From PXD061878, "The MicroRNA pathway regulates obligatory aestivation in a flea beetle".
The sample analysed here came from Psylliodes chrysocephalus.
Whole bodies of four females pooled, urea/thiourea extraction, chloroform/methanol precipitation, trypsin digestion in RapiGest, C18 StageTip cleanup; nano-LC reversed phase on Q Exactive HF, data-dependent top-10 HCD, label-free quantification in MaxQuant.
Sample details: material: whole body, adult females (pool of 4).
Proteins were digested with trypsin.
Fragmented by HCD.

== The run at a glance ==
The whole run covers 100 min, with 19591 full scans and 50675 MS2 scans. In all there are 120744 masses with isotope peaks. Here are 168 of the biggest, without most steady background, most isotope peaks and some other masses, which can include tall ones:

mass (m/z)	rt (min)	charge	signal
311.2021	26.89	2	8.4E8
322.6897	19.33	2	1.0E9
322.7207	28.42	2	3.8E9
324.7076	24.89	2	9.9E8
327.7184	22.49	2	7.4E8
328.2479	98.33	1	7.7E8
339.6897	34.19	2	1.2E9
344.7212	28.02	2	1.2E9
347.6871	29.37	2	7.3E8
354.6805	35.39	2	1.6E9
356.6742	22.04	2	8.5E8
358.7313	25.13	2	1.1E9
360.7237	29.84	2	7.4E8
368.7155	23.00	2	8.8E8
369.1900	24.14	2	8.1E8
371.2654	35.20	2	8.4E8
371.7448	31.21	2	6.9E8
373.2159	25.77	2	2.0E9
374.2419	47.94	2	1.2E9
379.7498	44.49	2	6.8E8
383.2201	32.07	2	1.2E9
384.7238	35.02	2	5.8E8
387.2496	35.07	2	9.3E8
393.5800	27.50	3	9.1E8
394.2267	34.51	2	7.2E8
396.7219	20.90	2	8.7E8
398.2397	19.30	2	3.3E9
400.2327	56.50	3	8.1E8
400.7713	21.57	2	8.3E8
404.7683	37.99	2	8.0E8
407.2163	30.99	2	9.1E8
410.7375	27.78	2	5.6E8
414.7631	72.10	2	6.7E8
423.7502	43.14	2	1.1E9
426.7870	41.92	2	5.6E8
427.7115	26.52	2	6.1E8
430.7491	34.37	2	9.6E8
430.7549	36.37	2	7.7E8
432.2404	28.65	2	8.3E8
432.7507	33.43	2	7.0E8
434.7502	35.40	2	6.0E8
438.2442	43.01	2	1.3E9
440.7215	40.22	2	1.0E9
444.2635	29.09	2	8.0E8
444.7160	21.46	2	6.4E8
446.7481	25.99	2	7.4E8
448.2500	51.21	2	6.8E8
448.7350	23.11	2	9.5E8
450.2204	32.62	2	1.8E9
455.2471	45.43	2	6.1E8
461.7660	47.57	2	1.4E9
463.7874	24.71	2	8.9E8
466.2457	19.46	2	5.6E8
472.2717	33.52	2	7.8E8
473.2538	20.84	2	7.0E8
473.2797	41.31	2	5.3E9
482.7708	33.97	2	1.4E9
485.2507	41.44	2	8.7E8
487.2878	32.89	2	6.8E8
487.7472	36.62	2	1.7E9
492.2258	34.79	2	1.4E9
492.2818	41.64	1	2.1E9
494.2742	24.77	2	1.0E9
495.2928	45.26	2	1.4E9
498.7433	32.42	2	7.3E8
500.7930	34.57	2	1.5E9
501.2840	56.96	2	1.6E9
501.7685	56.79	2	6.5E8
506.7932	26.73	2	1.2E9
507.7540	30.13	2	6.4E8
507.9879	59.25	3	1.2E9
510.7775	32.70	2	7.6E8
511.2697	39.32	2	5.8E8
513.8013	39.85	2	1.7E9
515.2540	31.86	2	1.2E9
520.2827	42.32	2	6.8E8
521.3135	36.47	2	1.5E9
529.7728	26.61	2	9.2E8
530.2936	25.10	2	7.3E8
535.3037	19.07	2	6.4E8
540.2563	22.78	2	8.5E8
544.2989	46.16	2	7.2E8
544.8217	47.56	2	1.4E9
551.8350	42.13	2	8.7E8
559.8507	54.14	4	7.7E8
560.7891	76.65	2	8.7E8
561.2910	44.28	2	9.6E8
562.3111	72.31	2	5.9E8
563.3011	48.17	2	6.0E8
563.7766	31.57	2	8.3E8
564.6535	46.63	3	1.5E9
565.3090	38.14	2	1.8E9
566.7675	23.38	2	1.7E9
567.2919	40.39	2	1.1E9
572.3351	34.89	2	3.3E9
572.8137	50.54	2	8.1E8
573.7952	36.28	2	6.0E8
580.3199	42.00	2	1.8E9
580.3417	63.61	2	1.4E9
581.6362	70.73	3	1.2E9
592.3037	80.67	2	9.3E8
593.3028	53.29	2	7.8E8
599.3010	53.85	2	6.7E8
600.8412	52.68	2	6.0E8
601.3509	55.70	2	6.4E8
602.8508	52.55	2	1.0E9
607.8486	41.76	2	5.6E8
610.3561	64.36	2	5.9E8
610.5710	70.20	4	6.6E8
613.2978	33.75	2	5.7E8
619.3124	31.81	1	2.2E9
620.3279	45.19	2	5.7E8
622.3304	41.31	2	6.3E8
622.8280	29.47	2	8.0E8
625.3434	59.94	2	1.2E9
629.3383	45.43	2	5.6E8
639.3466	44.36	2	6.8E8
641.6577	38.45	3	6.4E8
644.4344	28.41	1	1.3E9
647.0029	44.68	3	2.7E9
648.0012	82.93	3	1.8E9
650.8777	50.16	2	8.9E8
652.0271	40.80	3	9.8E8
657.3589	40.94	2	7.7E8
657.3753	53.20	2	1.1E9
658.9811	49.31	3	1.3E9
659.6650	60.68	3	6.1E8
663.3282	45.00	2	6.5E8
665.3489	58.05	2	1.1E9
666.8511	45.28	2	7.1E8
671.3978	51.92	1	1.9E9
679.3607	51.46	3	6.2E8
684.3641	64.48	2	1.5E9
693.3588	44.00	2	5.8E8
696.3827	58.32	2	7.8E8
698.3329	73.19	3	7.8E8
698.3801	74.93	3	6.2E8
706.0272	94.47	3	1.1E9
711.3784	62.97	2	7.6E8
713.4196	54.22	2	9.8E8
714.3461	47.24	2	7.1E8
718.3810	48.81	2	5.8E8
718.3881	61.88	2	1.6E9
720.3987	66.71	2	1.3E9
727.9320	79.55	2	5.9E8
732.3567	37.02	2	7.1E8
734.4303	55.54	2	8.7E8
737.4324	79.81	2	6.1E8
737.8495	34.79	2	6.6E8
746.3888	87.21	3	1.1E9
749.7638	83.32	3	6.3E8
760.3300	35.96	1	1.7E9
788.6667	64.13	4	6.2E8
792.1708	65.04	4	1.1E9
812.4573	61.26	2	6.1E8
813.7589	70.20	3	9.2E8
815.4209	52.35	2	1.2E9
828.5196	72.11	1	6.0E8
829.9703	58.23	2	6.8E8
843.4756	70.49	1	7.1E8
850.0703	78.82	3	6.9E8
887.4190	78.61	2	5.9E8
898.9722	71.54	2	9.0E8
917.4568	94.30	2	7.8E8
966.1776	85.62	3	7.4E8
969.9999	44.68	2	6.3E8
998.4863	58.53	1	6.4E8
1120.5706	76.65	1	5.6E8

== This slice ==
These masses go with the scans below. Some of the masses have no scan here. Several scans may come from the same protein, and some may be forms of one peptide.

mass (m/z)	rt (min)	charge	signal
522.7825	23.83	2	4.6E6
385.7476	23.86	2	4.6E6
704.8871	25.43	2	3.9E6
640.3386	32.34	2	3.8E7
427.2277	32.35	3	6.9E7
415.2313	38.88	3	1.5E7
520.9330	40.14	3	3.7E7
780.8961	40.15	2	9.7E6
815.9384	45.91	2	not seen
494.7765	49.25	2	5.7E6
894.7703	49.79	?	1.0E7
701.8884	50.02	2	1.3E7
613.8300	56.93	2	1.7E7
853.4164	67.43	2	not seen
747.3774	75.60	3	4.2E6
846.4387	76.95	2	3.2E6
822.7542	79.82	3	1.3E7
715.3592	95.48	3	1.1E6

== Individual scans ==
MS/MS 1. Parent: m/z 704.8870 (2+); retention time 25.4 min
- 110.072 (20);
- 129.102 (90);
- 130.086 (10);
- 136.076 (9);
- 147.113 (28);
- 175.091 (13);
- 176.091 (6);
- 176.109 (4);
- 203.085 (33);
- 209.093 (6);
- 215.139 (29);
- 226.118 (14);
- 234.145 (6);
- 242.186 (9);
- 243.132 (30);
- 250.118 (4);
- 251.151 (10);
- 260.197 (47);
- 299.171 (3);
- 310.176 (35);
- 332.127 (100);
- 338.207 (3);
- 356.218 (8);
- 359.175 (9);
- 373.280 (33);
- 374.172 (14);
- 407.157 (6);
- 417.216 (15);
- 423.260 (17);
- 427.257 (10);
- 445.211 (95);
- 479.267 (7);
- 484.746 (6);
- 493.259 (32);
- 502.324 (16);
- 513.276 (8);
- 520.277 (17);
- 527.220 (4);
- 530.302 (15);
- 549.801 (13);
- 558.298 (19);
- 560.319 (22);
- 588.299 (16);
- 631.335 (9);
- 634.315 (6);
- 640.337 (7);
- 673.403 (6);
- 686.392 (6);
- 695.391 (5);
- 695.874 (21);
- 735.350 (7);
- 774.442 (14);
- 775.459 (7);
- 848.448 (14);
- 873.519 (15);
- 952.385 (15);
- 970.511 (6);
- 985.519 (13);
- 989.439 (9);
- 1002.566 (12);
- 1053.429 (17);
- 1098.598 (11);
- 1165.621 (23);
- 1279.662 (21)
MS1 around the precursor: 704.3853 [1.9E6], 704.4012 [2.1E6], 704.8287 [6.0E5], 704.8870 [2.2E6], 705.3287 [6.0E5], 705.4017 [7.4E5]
Annotation:
mz,ion
147.11,y1
310.18,y2
423.26,y3
560.32,y4
673.40,y5
774.44,y6
873.52,y7
1002.57,y8
1165.62,y9
1279.66,y10
640.34,y10(2+)
634.32,b5
848.45,b7
985.52,b8
493.26,b8(2+)
1098.60,b9
549.80,b9(2+)
631.34,b10(2+)
129.10,y1-H2O
130.09,y1-NH3
226.12,b2-NH3
484.75,b8-NH3(2+)
695.87,precursor-NH3(2+)
407.16,NYE internal
110.07,imm H
136.08,imm Y
Possible identities: {"KNYEVTIHLYK isolated at M+1": 0.99}
Protein: CS domain-containing protein (PSYICH_LOCUS5678, A0A9P0CSV0)

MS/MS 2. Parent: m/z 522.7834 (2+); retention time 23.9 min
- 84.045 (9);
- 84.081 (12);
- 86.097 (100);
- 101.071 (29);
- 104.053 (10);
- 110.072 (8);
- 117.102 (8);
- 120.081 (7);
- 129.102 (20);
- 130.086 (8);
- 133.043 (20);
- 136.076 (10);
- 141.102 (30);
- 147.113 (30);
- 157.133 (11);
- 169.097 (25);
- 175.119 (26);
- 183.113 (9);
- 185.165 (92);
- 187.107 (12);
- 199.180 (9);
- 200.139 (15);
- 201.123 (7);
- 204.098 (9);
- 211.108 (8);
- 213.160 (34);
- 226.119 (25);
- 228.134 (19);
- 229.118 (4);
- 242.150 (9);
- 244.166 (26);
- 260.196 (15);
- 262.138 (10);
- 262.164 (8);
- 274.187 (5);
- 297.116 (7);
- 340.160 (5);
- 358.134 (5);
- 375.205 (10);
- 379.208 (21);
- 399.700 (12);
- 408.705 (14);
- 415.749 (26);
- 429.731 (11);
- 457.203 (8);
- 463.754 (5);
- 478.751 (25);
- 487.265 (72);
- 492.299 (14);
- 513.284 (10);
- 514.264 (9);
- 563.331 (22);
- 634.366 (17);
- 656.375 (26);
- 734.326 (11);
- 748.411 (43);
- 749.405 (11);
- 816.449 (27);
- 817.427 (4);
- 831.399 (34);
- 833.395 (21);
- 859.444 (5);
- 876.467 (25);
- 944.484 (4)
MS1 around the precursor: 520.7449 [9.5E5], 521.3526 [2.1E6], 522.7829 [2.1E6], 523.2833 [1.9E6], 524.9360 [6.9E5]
Annotation:
mz,ion
175.12,y1
379.21,y3
563.33,y5
634.37,y6
748.41,y7
876.47,y8
487.27,y9(2+)
169.10,b2
859.44,y8-NH3
478.75,y9-NH3(2+)
141.10,a2
514.26,precursor-NH3(2+)
242.15,AIG internal
340.16,PQN internal
84.05,imm Q-NH3
86.10,imm L/I
101.07,imm Q
120.08,imm F
Possible identities: {"APQNAAIGFR": 0.99}
Protein: PCI domain-containing protein (PSYICH_LOCUS8796, A0A9P0CZE2)

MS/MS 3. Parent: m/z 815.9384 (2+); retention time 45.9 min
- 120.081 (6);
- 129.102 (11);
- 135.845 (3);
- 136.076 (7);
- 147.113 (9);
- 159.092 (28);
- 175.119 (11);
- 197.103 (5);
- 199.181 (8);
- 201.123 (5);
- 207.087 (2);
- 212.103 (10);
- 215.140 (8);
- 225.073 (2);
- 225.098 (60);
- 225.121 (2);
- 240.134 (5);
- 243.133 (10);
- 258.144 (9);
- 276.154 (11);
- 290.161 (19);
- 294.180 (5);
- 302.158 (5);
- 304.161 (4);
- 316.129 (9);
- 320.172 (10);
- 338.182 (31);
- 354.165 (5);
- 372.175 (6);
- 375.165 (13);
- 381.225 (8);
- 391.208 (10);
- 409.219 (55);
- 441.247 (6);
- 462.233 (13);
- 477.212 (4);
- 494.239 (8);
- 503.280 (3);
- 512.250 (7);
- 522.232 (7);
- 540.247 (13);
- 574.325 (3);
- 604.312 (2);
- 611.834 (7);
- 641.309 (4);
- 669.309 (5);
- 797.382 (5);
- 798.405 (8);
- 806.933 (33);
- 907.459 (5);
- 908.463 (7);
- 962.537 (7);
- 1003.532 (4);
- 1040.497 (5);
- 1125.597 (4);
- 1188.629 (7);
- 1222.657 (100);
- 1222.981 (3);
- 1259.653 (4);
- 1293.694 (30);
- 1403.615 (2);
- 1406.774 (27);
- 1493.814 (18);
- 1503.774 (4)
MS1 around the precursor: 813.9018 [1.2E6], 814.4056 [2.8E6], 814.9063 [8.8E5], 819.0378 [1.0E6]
Annotation:
mz,ion
175.12,y1
574.33,y5
962.54,y8
1125.60,y9
1222.66,y10
611.83,y10(2+)
1293.69,y11
1406.77,y12
1493.81,y13
225.10,b2
338.18,b3
409.22,b4
207.09,b2-H2O
320.17,b3-H2O
391.21,b4-H2O
197.10,a2
381.23,a4
806.93,precursor-H2O(2+)
201.12,SL internal
215.14,LT internal
120.08,imm F
136.08,imm Y
Possible identities: {"HSLAPYFQLTQAVR": 0.99}
Protein: PCI domain-containing protein (PSYICH_LOCUS8796, A0A9P0CZE2)

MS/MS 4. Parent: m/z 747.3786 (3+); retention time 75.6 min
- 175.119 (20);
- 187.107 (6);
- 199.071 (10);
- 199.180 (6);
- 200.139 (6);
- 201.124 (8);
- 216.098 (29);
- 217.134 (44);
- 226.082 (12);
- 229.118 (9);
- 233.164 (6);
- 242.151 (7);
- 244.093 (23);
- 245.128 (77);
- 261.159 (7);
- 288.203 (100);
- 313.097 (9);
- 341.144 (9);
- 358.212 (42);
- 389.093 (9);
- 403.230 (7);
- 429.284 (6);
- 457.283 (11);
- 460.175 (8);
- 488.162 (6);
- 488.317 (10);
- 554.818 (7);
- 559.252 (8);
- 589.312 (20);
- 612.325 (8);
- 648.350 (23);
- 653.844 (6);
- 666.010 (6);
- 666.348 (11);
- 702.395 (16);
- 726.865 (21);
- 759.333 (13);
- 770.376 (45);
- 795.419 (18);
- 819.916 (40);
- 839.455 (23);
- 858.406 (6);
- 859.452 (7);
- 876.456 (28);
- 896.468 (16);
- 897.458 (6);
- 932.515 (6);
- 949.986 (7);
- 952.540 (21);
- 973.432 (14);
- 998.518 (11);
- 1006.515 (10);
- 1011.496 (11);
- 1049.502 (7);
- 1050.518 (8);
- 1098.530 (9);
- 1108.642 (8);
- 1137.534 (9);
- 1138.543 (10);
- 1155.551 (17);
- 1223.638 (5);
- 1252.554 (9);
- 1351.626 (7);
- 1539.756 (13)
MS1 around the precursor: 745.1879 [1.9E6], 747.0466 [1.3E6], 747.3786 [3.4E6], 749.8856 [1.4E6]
Annotation:
mz,ion
175.12,y1
288.20,y2
403.23,y3
589.31,y4
702.40,y5
839.46,y6
952.54,y7
554.82,y9(2+)
612.33,y10(2+)
726.87,y13(2+)
1539.76,y14
770.38,y14(2+)
819.92,y15(2+)
876.46,y16(2+)
949.99,y17(2+)
998.52,y18(2+)
666.01,y18(3+)
244.09,b2
341.14,b3
226.08,b2-H2O
216.10,a2
187.11,VS internal
201.12,DL-CO internal
217.13,PF-CO internal
229.12,DL internal
233.16,FI-CO internal
245.13,PF internal
261.16,FI internal
358.21,PFI internal
457.28,PFIV internal
666.35,y18(3+) iso1
Possible identities: {"NEPFIVSGGDDGVLHIWDLR isolated at M+1": 0.99}
Protein: Glutamate-rich WD repeat-containing protein 1 (PSYICH_LOCUS1289, A0A9P0CE91)

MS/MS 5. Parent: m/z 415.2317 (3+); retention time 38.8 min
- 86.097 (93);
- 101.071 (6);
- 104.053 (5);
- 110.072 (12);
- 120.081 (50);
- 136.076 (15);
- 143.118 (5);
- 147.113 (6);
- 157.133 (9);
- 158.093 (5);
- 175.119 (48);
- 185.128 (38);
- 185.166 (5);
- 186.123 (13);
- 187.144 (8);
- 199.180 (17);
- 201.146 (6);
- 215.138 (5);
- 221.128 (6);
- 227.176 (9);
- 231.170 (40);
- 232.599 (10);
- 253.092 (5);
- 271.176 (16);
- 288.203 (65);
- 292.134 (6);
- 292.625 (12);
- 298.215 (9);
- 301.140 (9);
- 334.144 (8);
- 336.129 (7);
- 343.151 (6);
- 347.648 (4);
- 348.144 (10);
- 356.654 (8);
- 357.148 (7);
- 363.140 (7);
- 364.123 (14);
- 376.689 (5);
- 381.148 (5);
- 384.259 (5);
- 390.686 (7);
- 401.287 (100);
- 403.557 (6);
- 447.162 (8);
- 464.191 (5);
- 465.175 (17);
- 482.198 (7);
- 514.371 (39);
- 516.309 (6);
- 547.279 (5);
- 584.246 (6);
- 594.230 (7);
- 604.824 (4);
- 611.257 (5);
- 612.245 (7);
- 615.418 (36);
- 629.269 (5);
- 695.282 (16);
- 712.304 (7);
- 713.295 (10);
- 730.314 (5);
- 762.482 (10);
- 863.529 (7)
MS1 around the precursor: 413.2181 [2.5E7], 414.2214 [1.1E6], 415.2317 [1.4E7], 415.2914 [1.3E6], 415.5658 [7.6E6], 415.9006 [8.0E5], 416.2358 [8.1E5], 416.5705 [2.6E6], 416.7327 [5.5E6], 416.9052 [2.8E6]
Annotation:
mz,ion
175.12,y1
288.20,y2
401.29,y3
201.15,y3(2+)
514.37,y4
615.42,y5
762.48,y6
863.53,y7
381.15,b3
482.20,b4
629.27,b5
730.31,b6
158.09,y1-NH3
271.18,y2-NH3
384.26,y3-NH3
363.14,b3-H2O
364.12,b3-NH3
464.19,b4-H2O
465.18,b4-NH3
232.60,b4-H2O(2+)
611.26,b5-H2O
612.25,b5-NH3
712.30,b6-H2O
713.30,b6-NH3
356.65,b6-H2O(2+)
357.15,b6-NH3(2+)
101.07,a1
187.14,TL-CO internal
199.18,LI-CO internal
215.14,TL internal
227.18,LI internal
253.09,DH internal
86.10,imm L/I
110.07,imm H
120.08,imm F
Possible identities: {"QDHTFTLILR": 0.99}
Protein: PCI domain-containing protein (PSYICH_LOCUS8796, A0A9P0CZE2)

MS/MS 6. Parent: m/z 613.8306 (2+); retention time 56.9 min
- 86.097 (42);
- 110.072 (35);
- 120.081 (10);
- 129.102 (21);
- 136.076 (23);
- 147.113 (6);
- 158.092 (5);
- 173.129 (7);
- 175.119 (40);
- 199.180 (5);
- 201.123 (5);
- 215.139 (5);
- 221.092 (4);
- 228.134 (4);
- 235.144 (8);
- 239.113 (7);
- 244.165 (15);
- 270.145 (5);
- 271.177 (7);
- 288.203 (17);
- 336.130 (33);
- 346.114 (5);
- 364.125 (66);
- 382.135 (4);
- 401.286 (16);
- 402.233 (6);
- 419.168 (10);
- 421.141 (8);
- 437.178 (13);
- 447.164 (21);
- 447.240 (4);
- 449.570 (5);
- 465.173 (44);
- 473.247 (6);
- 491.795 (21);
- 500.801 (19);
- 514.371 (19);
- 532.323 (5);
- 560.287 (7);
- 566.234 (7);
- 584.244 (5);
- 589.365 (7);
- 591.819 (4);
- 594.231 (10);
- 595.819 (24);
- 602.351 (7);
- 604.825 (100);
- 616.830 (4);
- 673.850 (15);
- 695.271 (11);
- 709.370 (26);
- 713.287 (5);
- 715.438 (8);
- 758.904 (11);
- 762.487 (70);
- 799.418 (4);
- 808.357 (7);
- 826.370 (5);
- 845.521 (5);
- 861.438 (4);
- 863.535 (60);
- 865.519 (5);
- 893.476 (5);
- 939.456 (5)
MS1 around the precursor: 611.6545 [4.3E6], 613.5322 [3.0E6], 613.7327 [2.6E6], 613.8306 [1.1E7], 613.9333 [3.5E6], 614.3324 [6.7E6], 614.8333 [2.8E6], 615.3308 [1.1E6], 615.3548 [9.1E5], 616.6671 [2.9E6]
Against scan 5, this peptide measures about 17.03 Da lighter. The peaks in common include scan 5's y1, y2, y3, y4, y6 and y7. Moved by the same mass: scan 5's b3 to 364.13, b4 to 465.17, b6 to 713.29.
Annotation:
mz,ion
175.12,y1
288.20,y2
401.29,y3
514.37,y4
762.49,y6
863.54,y7
500.80,y8(2+)
364.13,b3
465.17,b4
713.29,b6
826.37,b7
939.46,b8
158.09,y1-NH3
271.18,y2-NH3
845.52,y7-H2O
491.80,y8-H2O(2+)
346.11,b3-H2O
447.16,b4-H2O
594.23,b5-H2O
695.27,b6-H2O
808.36,b7-H2O
336.13,a3
437.18,a4
604.83,precursor-H2O(2+)
215.14,TL internal
239.11,HT internal
86.10,imm L/I
110.07,imm H
120.08,imm F
Possible identities: {"[-17.0265]-QDHTFTLILR": 0.99}
Protein: PCI domain-containing protein (PSYICH_LOCUS8796, A0A9P0CZE2)

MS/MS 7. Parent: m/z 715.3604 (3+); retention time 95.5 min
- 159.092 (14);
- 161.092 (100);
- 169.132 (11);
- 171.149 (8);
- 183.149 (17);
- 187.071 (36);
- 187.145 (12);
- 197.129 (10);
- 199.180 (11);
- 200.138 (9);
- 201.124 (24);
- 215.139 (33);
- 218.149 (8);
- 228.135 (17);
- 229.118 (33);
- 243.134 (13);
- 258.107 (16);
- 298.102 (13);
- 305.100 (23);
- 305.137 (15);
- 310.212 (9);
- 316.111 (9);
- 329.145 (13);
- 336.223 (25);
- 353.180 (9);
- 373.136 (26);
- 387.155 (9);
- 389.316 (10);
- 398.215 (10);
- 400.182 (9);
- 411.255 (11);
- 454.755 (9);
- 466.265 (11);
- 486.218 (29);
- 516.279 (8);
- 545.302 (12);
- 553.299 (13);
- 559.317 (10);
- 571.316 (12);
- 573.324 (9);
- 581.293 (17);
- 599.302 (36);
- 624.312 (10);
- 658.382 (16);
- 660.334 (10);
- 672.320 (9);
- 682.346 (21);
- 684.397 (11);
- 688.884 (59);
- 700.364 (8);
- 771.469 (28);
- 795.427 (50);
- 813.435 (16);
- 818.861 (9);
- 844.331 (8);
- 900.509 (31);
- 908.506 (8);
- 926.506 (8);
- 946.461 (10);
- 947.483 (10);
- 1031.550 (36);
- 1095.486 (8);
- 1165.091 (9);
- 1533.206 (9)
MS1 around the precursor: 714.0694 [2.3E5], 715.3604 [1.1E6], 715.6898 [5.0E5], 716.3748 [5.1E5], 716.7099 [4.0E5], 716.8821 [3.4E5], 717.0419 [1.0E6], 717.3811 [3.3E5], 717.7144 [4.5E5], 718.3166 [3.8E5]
Annotation: no ion series assigned
Possible identities: no peptide assigned

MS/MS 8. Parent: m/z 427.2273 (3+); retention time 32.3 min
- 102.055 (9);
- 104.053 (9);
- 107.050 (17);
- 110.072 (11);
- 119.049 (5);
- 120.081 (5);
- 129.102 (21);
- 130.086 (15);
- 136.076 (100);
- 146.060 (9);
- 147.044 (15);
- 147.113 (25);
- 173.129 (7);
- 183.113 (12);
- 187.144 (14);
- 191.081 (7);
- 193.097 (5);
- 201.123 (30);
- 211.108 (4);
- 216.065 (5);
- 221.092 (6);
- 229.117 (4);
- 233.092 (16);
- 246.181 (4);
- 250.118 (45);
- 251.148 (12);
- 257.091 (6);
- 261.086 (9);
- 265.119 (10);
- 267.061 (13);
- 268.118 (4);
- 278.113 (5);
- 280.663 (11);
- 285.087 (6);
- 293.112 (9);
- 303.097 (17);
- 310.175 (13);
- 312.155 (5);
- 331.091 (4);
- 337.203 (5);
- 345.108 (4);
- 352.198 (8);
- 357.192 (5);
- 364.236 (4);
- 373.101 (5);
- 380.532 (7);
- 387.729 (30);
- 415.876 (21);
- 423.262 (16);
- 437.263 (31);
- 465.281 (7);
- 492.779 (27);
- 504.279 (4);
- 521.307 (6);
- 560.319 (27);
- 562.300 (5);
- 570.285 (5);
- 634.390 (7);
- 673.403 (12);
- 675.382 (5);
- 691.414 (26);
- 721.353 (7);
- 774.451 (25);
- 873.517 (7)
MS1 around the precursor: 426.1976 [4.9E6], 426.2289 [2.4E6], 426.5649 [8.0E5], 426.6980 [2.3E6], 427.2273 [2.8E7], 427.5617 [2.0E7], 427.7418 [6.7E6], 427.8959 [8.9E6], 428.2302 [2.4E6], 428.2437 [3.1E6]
Annotation:
mz,ion
147.11,y1
310.18,y2
423.26,y3
560.32,y4
280.66,y4(2+)
673.40,y5
337.20,y5(2+)
774.45,y6
387.73,y6(2+)
873.52,y7
437.26,y7(2+)
278.11,b2
129.10,y1-H2O
130.09,y1-NH3
492.78,y8-H2O(2+)
261.09,b2-NH3
250.12,a2
173.13,VT-CO internal
183.11,VT-H2O internal
201.12,VT internal
211.11,EV-H2O internal
229.12,EV internal
251.15,IH internal
265.12,YE-CO internal
293.11,YE internal
352.20,TIH internal
364.24,IHL internal
465.28,TIHL internal
102.06,imm E
110.07,imm H
136.08,imm Y
Possible identities: {"NYEVTIHLYK": 0.99}
Protein: CS domain-containing protein (PSYICH_LOCUS5678, A0A9P0CSV0)

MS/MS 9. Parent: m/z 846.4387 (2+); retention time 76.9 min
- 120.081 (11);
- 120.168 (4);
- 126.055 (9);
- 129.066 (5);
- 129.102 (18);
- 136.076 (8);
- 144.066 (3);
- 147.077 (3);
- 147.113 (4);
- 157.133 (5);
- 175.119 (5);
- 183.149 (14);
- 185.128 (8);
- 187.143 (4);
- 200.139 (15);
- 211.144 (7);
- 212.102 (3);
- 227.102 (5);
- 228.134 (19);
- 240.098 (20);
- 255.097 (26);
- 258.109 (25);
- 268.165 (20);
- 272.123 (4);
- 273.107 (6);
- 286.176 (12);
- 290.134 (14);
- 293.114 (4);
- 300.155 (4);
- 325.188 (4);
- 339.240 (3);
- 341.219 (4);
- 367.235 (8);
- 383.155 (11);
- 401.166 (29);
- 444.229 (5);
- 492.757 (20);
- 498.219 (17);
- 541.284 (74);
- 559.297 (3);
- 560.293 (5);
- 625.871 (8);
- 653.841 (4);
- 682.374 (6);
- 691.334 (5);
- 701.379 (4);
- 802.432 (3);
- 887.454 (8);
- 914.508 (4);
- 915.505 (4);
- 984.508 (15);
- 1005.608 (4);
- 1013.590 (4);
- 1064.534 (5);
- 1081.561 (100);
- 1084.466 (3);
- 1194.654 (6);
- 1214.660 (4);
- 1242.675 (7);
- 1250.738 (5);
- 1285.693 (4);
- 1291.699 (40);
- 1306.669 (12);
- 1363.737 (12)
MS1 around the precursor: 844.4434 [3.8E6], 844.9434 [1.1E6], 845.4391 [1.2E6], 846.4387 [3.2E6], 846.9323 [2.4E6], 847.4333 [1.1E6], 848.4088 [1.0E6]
Annotation:
mz,ion
175.12,y1
560.29,y4
691.33,y5
887.45,y7
444.23,y7(2+)
984.51,y8
492.76,y8(2+)
1081.56,y9
541.28,y9(2+)
1194.65,y10
1291.70,y11
144.07,b1
273.11,b2
401.17,b3
498.22,b4
1064.53,y9-NH3
255.10,b2-H2O
383.16,b3-H2O
183.15,PL-CO internal
211.14,PL internal
240.10,EQ-H2O internal
258.11,EQ internal
Possible identities: {"[+42.0106]-TEQPLPPPVMWAQR": 0.90}
Protein: CS domain-containing protein (PSYICH_LOCUS5678, A0A9P0CSV0)

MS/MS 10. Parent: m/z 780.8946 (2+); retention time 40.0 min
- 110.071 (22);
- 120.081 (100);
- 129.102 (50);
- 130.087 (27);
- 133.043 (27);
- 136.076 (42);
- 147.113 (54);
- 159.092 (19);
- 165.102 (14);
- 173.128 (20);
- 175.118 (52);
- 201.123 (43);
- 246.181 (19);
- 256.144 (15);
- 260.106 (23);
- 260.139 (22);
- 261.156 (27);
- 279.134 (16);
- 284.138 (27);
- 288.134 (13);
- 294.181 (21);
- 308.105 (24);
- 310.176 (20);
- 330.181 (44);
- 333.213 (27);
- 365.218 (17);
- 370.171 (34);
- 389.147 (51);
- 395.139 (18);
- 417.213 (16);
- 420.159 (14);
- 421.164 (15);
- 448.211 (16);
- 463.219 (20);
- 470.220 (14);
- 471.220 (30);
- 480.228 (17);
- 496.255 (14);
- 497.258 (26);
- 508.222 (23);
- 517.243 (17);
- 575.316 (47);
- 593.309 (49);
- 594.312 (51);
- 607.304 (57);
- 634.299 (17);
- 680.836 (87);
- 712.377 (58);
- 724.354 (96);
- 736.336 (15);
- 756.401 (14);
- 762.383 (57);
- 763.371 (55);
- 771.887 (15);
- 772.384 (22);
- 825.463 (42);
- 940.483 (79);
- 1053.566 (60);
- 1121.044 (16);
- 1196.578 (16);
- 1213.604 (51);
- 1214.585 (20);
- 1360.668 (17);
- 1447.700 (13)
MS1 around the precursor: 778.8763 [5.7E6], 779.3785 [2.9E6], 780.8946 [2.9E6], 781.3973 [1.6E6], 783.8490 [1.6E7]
Annotation:
mz,ion
147.11,y1
246.18,y2
333.21,y3
575.32,y5
712.38,y6
825.46,y7
940.48,y8
1053.57,y9
1213.60,y10
607.30,y10(2+)
1360.67,y11
680.84,y11(2+)
1447.70,y12
724.35,y12(2+)
201.12,b2
508.22,b4
736.34,b6
129.10,y1-H2O
130.09,y1-NH3
1196.58,y10-NH3
330.18,b3-H2O
173.13,a2
480.23,a4
771.89,precursor-H2O(2+)
772.38,precursor-NH3(2+)
308.11,FC[+57.0215] internal
389.15,C[+57.0215]LD internal
395.14,SFC[+57.0215] internal
110.07,imm H
120.08,imm F
133.04,imm C(cam)
Possible identities: {"ISFC[+57.0215]LDLHNQSVK": 0.99}
Protein: PCI domain-containing protein (PSYICH_LOCUS8796, A0A9P0CZE2)

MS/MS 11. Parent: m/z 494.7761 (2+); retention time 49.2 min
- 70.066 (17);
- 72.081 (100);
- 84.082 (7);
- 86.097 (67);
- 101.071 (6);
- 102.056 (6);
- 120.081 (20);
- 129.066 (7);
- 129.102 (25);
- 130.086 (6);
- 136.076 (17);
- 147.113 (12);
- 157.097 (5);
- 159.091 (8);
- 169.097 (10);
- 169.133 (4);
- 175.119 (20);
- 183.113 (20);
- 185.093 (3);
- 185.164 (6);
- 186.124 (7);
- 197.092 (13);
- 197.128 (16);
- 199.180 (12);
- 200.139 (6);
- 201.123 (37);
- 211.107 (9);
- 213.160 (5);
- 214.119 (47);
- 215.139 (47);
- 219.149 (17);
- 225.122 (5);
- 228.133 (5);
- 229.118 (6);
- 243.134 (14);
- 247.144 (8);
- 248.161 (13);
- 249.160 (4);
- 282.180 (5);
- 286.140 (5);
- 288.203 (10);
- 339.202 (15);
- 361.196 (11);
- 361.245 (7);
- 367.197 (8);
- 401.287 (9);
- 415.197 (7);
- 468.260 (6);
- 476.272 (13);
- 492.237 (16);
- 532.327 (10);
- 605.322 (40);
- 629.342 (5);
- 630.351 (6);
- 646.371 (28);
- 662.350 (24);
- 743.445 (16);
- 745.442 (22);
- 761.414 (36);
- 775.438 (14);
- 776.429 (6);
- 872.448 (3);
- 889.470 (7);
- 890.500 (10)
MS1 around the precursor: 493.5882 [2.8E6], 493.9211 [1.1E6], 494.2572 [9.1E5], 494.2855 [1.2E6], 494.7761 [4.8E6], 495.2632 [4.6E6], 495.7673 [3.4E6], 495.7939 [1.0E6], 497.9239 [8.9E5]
Annotation:
mz,ion
147.11,y1
248.16,y2
361.25,y3
476.27,y4
662.35,y5
775.44,y6
889.47,y7
214.12,b2
129.10,y1-H2O
130.09,y1-NH3
872.45,y7-NH3
197.09,b2-NH3
186.12,a2
415.20,IWD internal
72.08,imm V
84.08,imm K-NH3
86.10,imm L/I
159.09,imm W
Possible identities: {"VNIWDITK": 0.99}
Protein: Glutamate-rich WD repeat-containing protein 1 (PSYICH_LOCUS1289, A0A9P0CE91)

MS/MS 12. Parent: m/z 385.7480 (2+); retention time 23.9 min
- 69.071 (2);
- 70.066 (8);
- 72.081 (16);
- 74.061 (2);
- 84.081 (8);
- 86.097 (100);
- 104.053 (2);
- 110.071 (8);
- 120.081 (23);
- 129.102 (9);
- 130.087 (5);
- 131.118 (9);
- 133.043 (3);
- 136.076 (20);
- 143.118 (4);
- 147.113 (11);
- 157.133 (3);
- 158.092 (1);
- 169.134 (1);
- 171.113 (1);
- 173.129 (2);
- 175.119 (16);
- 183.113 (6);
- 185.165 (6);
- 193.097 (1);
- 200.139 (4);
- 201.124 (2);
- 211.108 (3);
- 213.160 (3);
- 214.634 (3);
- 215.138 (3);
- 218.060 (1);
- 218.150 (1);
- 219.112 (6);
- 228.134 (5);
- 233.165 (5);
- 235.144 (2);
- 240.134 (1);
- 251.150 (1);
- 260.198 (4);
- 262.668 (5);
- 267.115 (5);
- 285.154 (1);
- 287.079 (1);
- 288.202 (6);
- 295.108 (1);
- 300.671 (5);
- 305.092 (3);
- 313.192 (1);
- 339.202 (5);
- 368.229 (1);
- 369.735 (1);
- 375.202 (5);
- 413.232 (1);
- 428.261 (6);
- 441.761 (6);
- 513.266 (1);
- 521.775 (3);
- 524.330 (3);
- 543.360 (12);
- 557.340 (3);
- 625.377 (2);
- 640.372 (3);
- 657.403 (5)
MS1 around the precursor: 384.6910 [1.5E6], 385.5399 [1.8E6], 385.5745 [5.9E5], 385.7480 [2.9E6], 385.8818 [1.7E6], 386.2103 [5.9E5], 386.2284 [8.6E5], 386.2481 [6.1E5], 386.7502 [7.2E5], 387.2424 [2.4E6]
Annotation:
mz,ion
175.12,y1
288.20,y2
543.36,y5
657.40,y6
228.13,b2
285.15,b3
158.09,y1-NH3
640.37,y6-NH3
211.11,b2-NH3
200.14,a2
185.17,VL-CO internal
213.16,VL internal
72.08,imm V
86.10,imm L/I
Possible identities: {"LNGVVLR": 0.60, "anything else": 0.40}
Protein: PCI domain-containing protein (PSYICH_LOCUS8796, A0A9P0CZE2), if the peptide is right

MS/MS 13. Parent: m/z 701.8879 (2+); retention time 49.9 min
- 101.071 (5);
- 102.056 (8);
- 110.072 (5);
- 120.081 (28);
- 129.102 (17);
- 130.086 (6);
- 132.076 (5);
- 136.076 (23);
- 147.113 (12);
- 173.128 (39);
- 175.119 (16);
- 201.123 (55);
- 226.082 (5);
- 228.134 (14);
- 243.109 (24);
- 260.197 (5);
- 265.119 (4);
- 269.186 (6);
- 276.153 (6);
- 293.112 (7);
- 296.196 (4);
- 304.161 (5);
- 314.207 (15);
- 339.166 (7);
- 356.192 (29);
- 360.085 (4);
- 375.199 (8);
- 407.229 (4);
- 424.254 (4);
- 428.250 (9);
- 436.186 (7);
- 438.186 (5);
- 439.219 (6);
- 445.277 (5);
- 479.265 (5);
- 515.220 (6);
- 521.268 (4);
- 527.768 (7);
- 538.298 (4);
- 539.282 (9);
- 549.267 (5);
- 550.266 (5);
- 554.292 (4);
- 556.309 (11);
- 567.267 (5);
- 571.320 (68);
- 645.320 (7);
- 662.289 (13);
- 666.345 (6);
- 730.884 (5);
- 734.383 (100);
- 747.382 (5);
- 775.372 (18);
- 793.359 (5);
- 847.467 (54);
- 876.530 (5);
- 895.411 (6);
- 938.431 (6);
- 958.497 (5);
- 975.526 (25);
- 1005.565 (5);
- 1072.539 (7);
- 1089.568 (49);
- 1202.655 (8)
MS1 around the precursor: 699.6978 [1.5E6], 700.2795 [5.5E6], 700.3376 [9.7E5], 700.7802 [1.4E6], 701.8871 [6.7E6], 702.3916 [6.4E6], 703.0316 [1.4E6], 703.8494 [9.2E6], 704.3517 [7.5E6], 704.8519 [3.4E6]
Annotation:
mz,ion
175.12,y1
304.16,y2
375.20,y3
571.32,y5
734.38,y6
847.47,y7
975.53,y8
1089.57,y9
1202.66,y10
201.12,b2
314.21,b3
428.25,b4
556.31,b5
554.29,y5-NH3
958.50,y8-NH3
479.27,y8-H2O(2+)
1072.54,y9-NH3
296.20,b3-H2O
538.30,b5-H2O
539.28,b5-NH3
173.13,a2
228.13,IN internal
243.11,NQ internal
356.19,INQ internal
101.07,imm Q
102.06,imm E
136.08,imm Y
Possible identities: {"SLINQIYPVAER": 0.99}
Protein: PCI domain-containing protein (PSYICH_LOCUS8796, A0A9P0CZE2)

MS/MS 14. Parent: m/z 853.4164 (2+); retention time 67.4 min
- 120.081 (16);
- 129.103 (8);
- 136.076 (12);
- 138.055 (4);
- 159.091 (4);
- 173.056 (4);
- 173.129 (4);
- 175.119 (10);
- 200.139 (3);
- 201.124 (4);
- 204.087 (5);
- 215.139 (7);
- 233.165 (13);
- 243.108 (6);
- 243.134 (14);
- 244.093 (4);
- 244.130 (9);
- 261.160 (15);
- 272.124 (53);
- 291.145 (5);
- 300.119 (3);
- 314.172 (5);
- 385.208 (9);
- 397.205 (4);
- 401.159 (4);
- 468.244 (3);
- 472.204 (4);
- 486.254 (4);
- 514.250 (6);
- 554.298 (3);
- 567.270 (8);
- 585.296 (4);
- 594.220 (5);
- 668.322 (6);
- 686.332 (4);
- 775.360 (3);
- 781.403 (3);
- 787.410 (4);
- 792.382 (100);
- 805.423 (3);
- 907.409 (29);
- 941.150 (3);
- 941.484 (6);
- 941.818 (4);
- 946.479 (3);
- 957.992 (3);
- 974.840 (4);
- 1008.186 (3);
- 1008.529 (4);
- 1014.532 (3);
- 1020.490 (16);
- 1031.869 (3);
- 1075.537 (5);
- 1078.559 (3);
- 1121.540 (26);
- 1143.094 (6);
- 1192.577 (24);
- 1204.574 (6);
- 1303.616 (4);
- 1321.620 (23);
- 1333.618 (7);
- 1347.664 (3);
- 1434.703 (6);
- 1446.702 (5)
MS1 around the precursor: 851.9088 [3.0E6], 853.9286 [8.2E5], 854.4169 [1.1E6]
Annotation:
mz,ion
175.12,y1
567.27,y5
792.38,y7
907.41,y8
1020.49,y9
1121.54,y10
1192.58,y11
1321.62,y12
1434.70,y13
173.06,b2
272.12,b3
385.21,b4
514.25,b5
686.33,b7
775.36,y7-NH3
1303.62,y12-H2O
668.32,b7-H2O
781.40,b8-H2O
244.13,a3
486.25,a5
215.14,TL internal
243.11,QGG internal
243.13,IE internal
314.17,IEA internal
120.08,imm F
Possible identities: {"DGVIEATLDPQGGFMR": 0.99}
Protein: PCI domain-containing protein (PSYICH_LOCUS8796, A0A9P0CZE2)

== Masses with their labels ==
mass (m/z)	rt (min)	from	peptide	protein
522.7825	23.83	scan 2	APQNAAIGFR	PCI domain-containing protein (A0A9P0CZE2)
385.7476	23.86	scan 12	LNGVVLR (uncertain)	PCI domain-containing protein (A0A9P0CZE2), if the peptide is right
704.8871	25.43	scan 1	KNYEVTIHLYK isolated at M+1	CS domain-containing protein (A0A9P0CSV0)
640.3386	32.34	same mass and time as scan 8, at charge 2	NYEVTIHLYK	CS domain-containing protein (A0A9P0CSV0)
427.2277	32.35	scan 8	NYEVTIHLYK	CS domain-containing protein (A0A9P0CSV0)
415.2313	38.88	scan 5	QDHTFTLILR	PCI domain-containing protein (A0A9P0CZE2)
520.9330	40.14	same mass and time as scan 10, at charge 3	ISFC[+57.0215]LDLHNQSVK	PCI domain-containing protein (A0A9P0CZE2)
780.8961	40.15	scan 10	ISFC[+57.0215]LDLHNQSVK	PCI domain-containing protein (A0A9P0CZE2)
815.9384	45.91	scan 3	HSLAPYFQLTQAVR	PCI domain-containing protein (A0A9P0CZE2)
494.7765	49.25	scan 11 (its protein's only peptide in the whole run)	VNIWDITK	Glutamate-rich WD repeat-containing protein 1 (A0A9P0CE91) (rests on one peptide)
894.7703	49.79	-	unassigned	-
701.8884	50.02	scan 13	SLINQIYPVAER	PCI domain-containing protein (A0A9P0CZE2)
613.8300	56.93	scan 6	[-17.0265]-QDHTFTLILR	PCI domain-containing protein (A0A9P0CZE2)
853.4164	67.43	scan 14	DGVIEATLDPQGGFMR	PCI domain-containing protein (A0A9P0CZE2)
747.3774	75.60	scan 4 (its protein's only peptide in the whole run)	NEPFIVSGGDDGVLHIWDLR isolated at M+1	Glutamate-rich WD repeat-containing protein 1 (A0A9P0CE91) (rests on one peptide)
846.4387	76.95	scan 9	[+42.0106]-TEQPLPPPVMWAQR	CS domain-containing protein (A0A9P0CSV0)
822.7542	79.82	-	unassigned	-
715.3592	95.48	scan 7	unassigned	-

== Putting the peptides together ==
- Scans 1, 8 and 9: 3 peptides of CS domain-containing protein (PSYICH_LOCUS5678, A0A9P0CSV0). These scans cover residues 2-15 and 51-61 of its 171 residues.
- Scans 2, 3, 5, 6, 10, 13 and 14: 6 peptides of PCI domain-containing protein (PSYICH_LOCUS8796, A0A9P0CZE2). These scans cover residues 76-87, 272-281, 311-324, 344-353, 400-415 and 436-448 of its 490 residues. Scan 12 may belong here too.
- Scans 4 and 11: 2 peptides of Glutamate-rich WD repeat-containing protein 1 (PSYICH_LOCUS1289, A0A9P0CE91). These scans cover residues 172-179 and 317-336 of its 440 residues.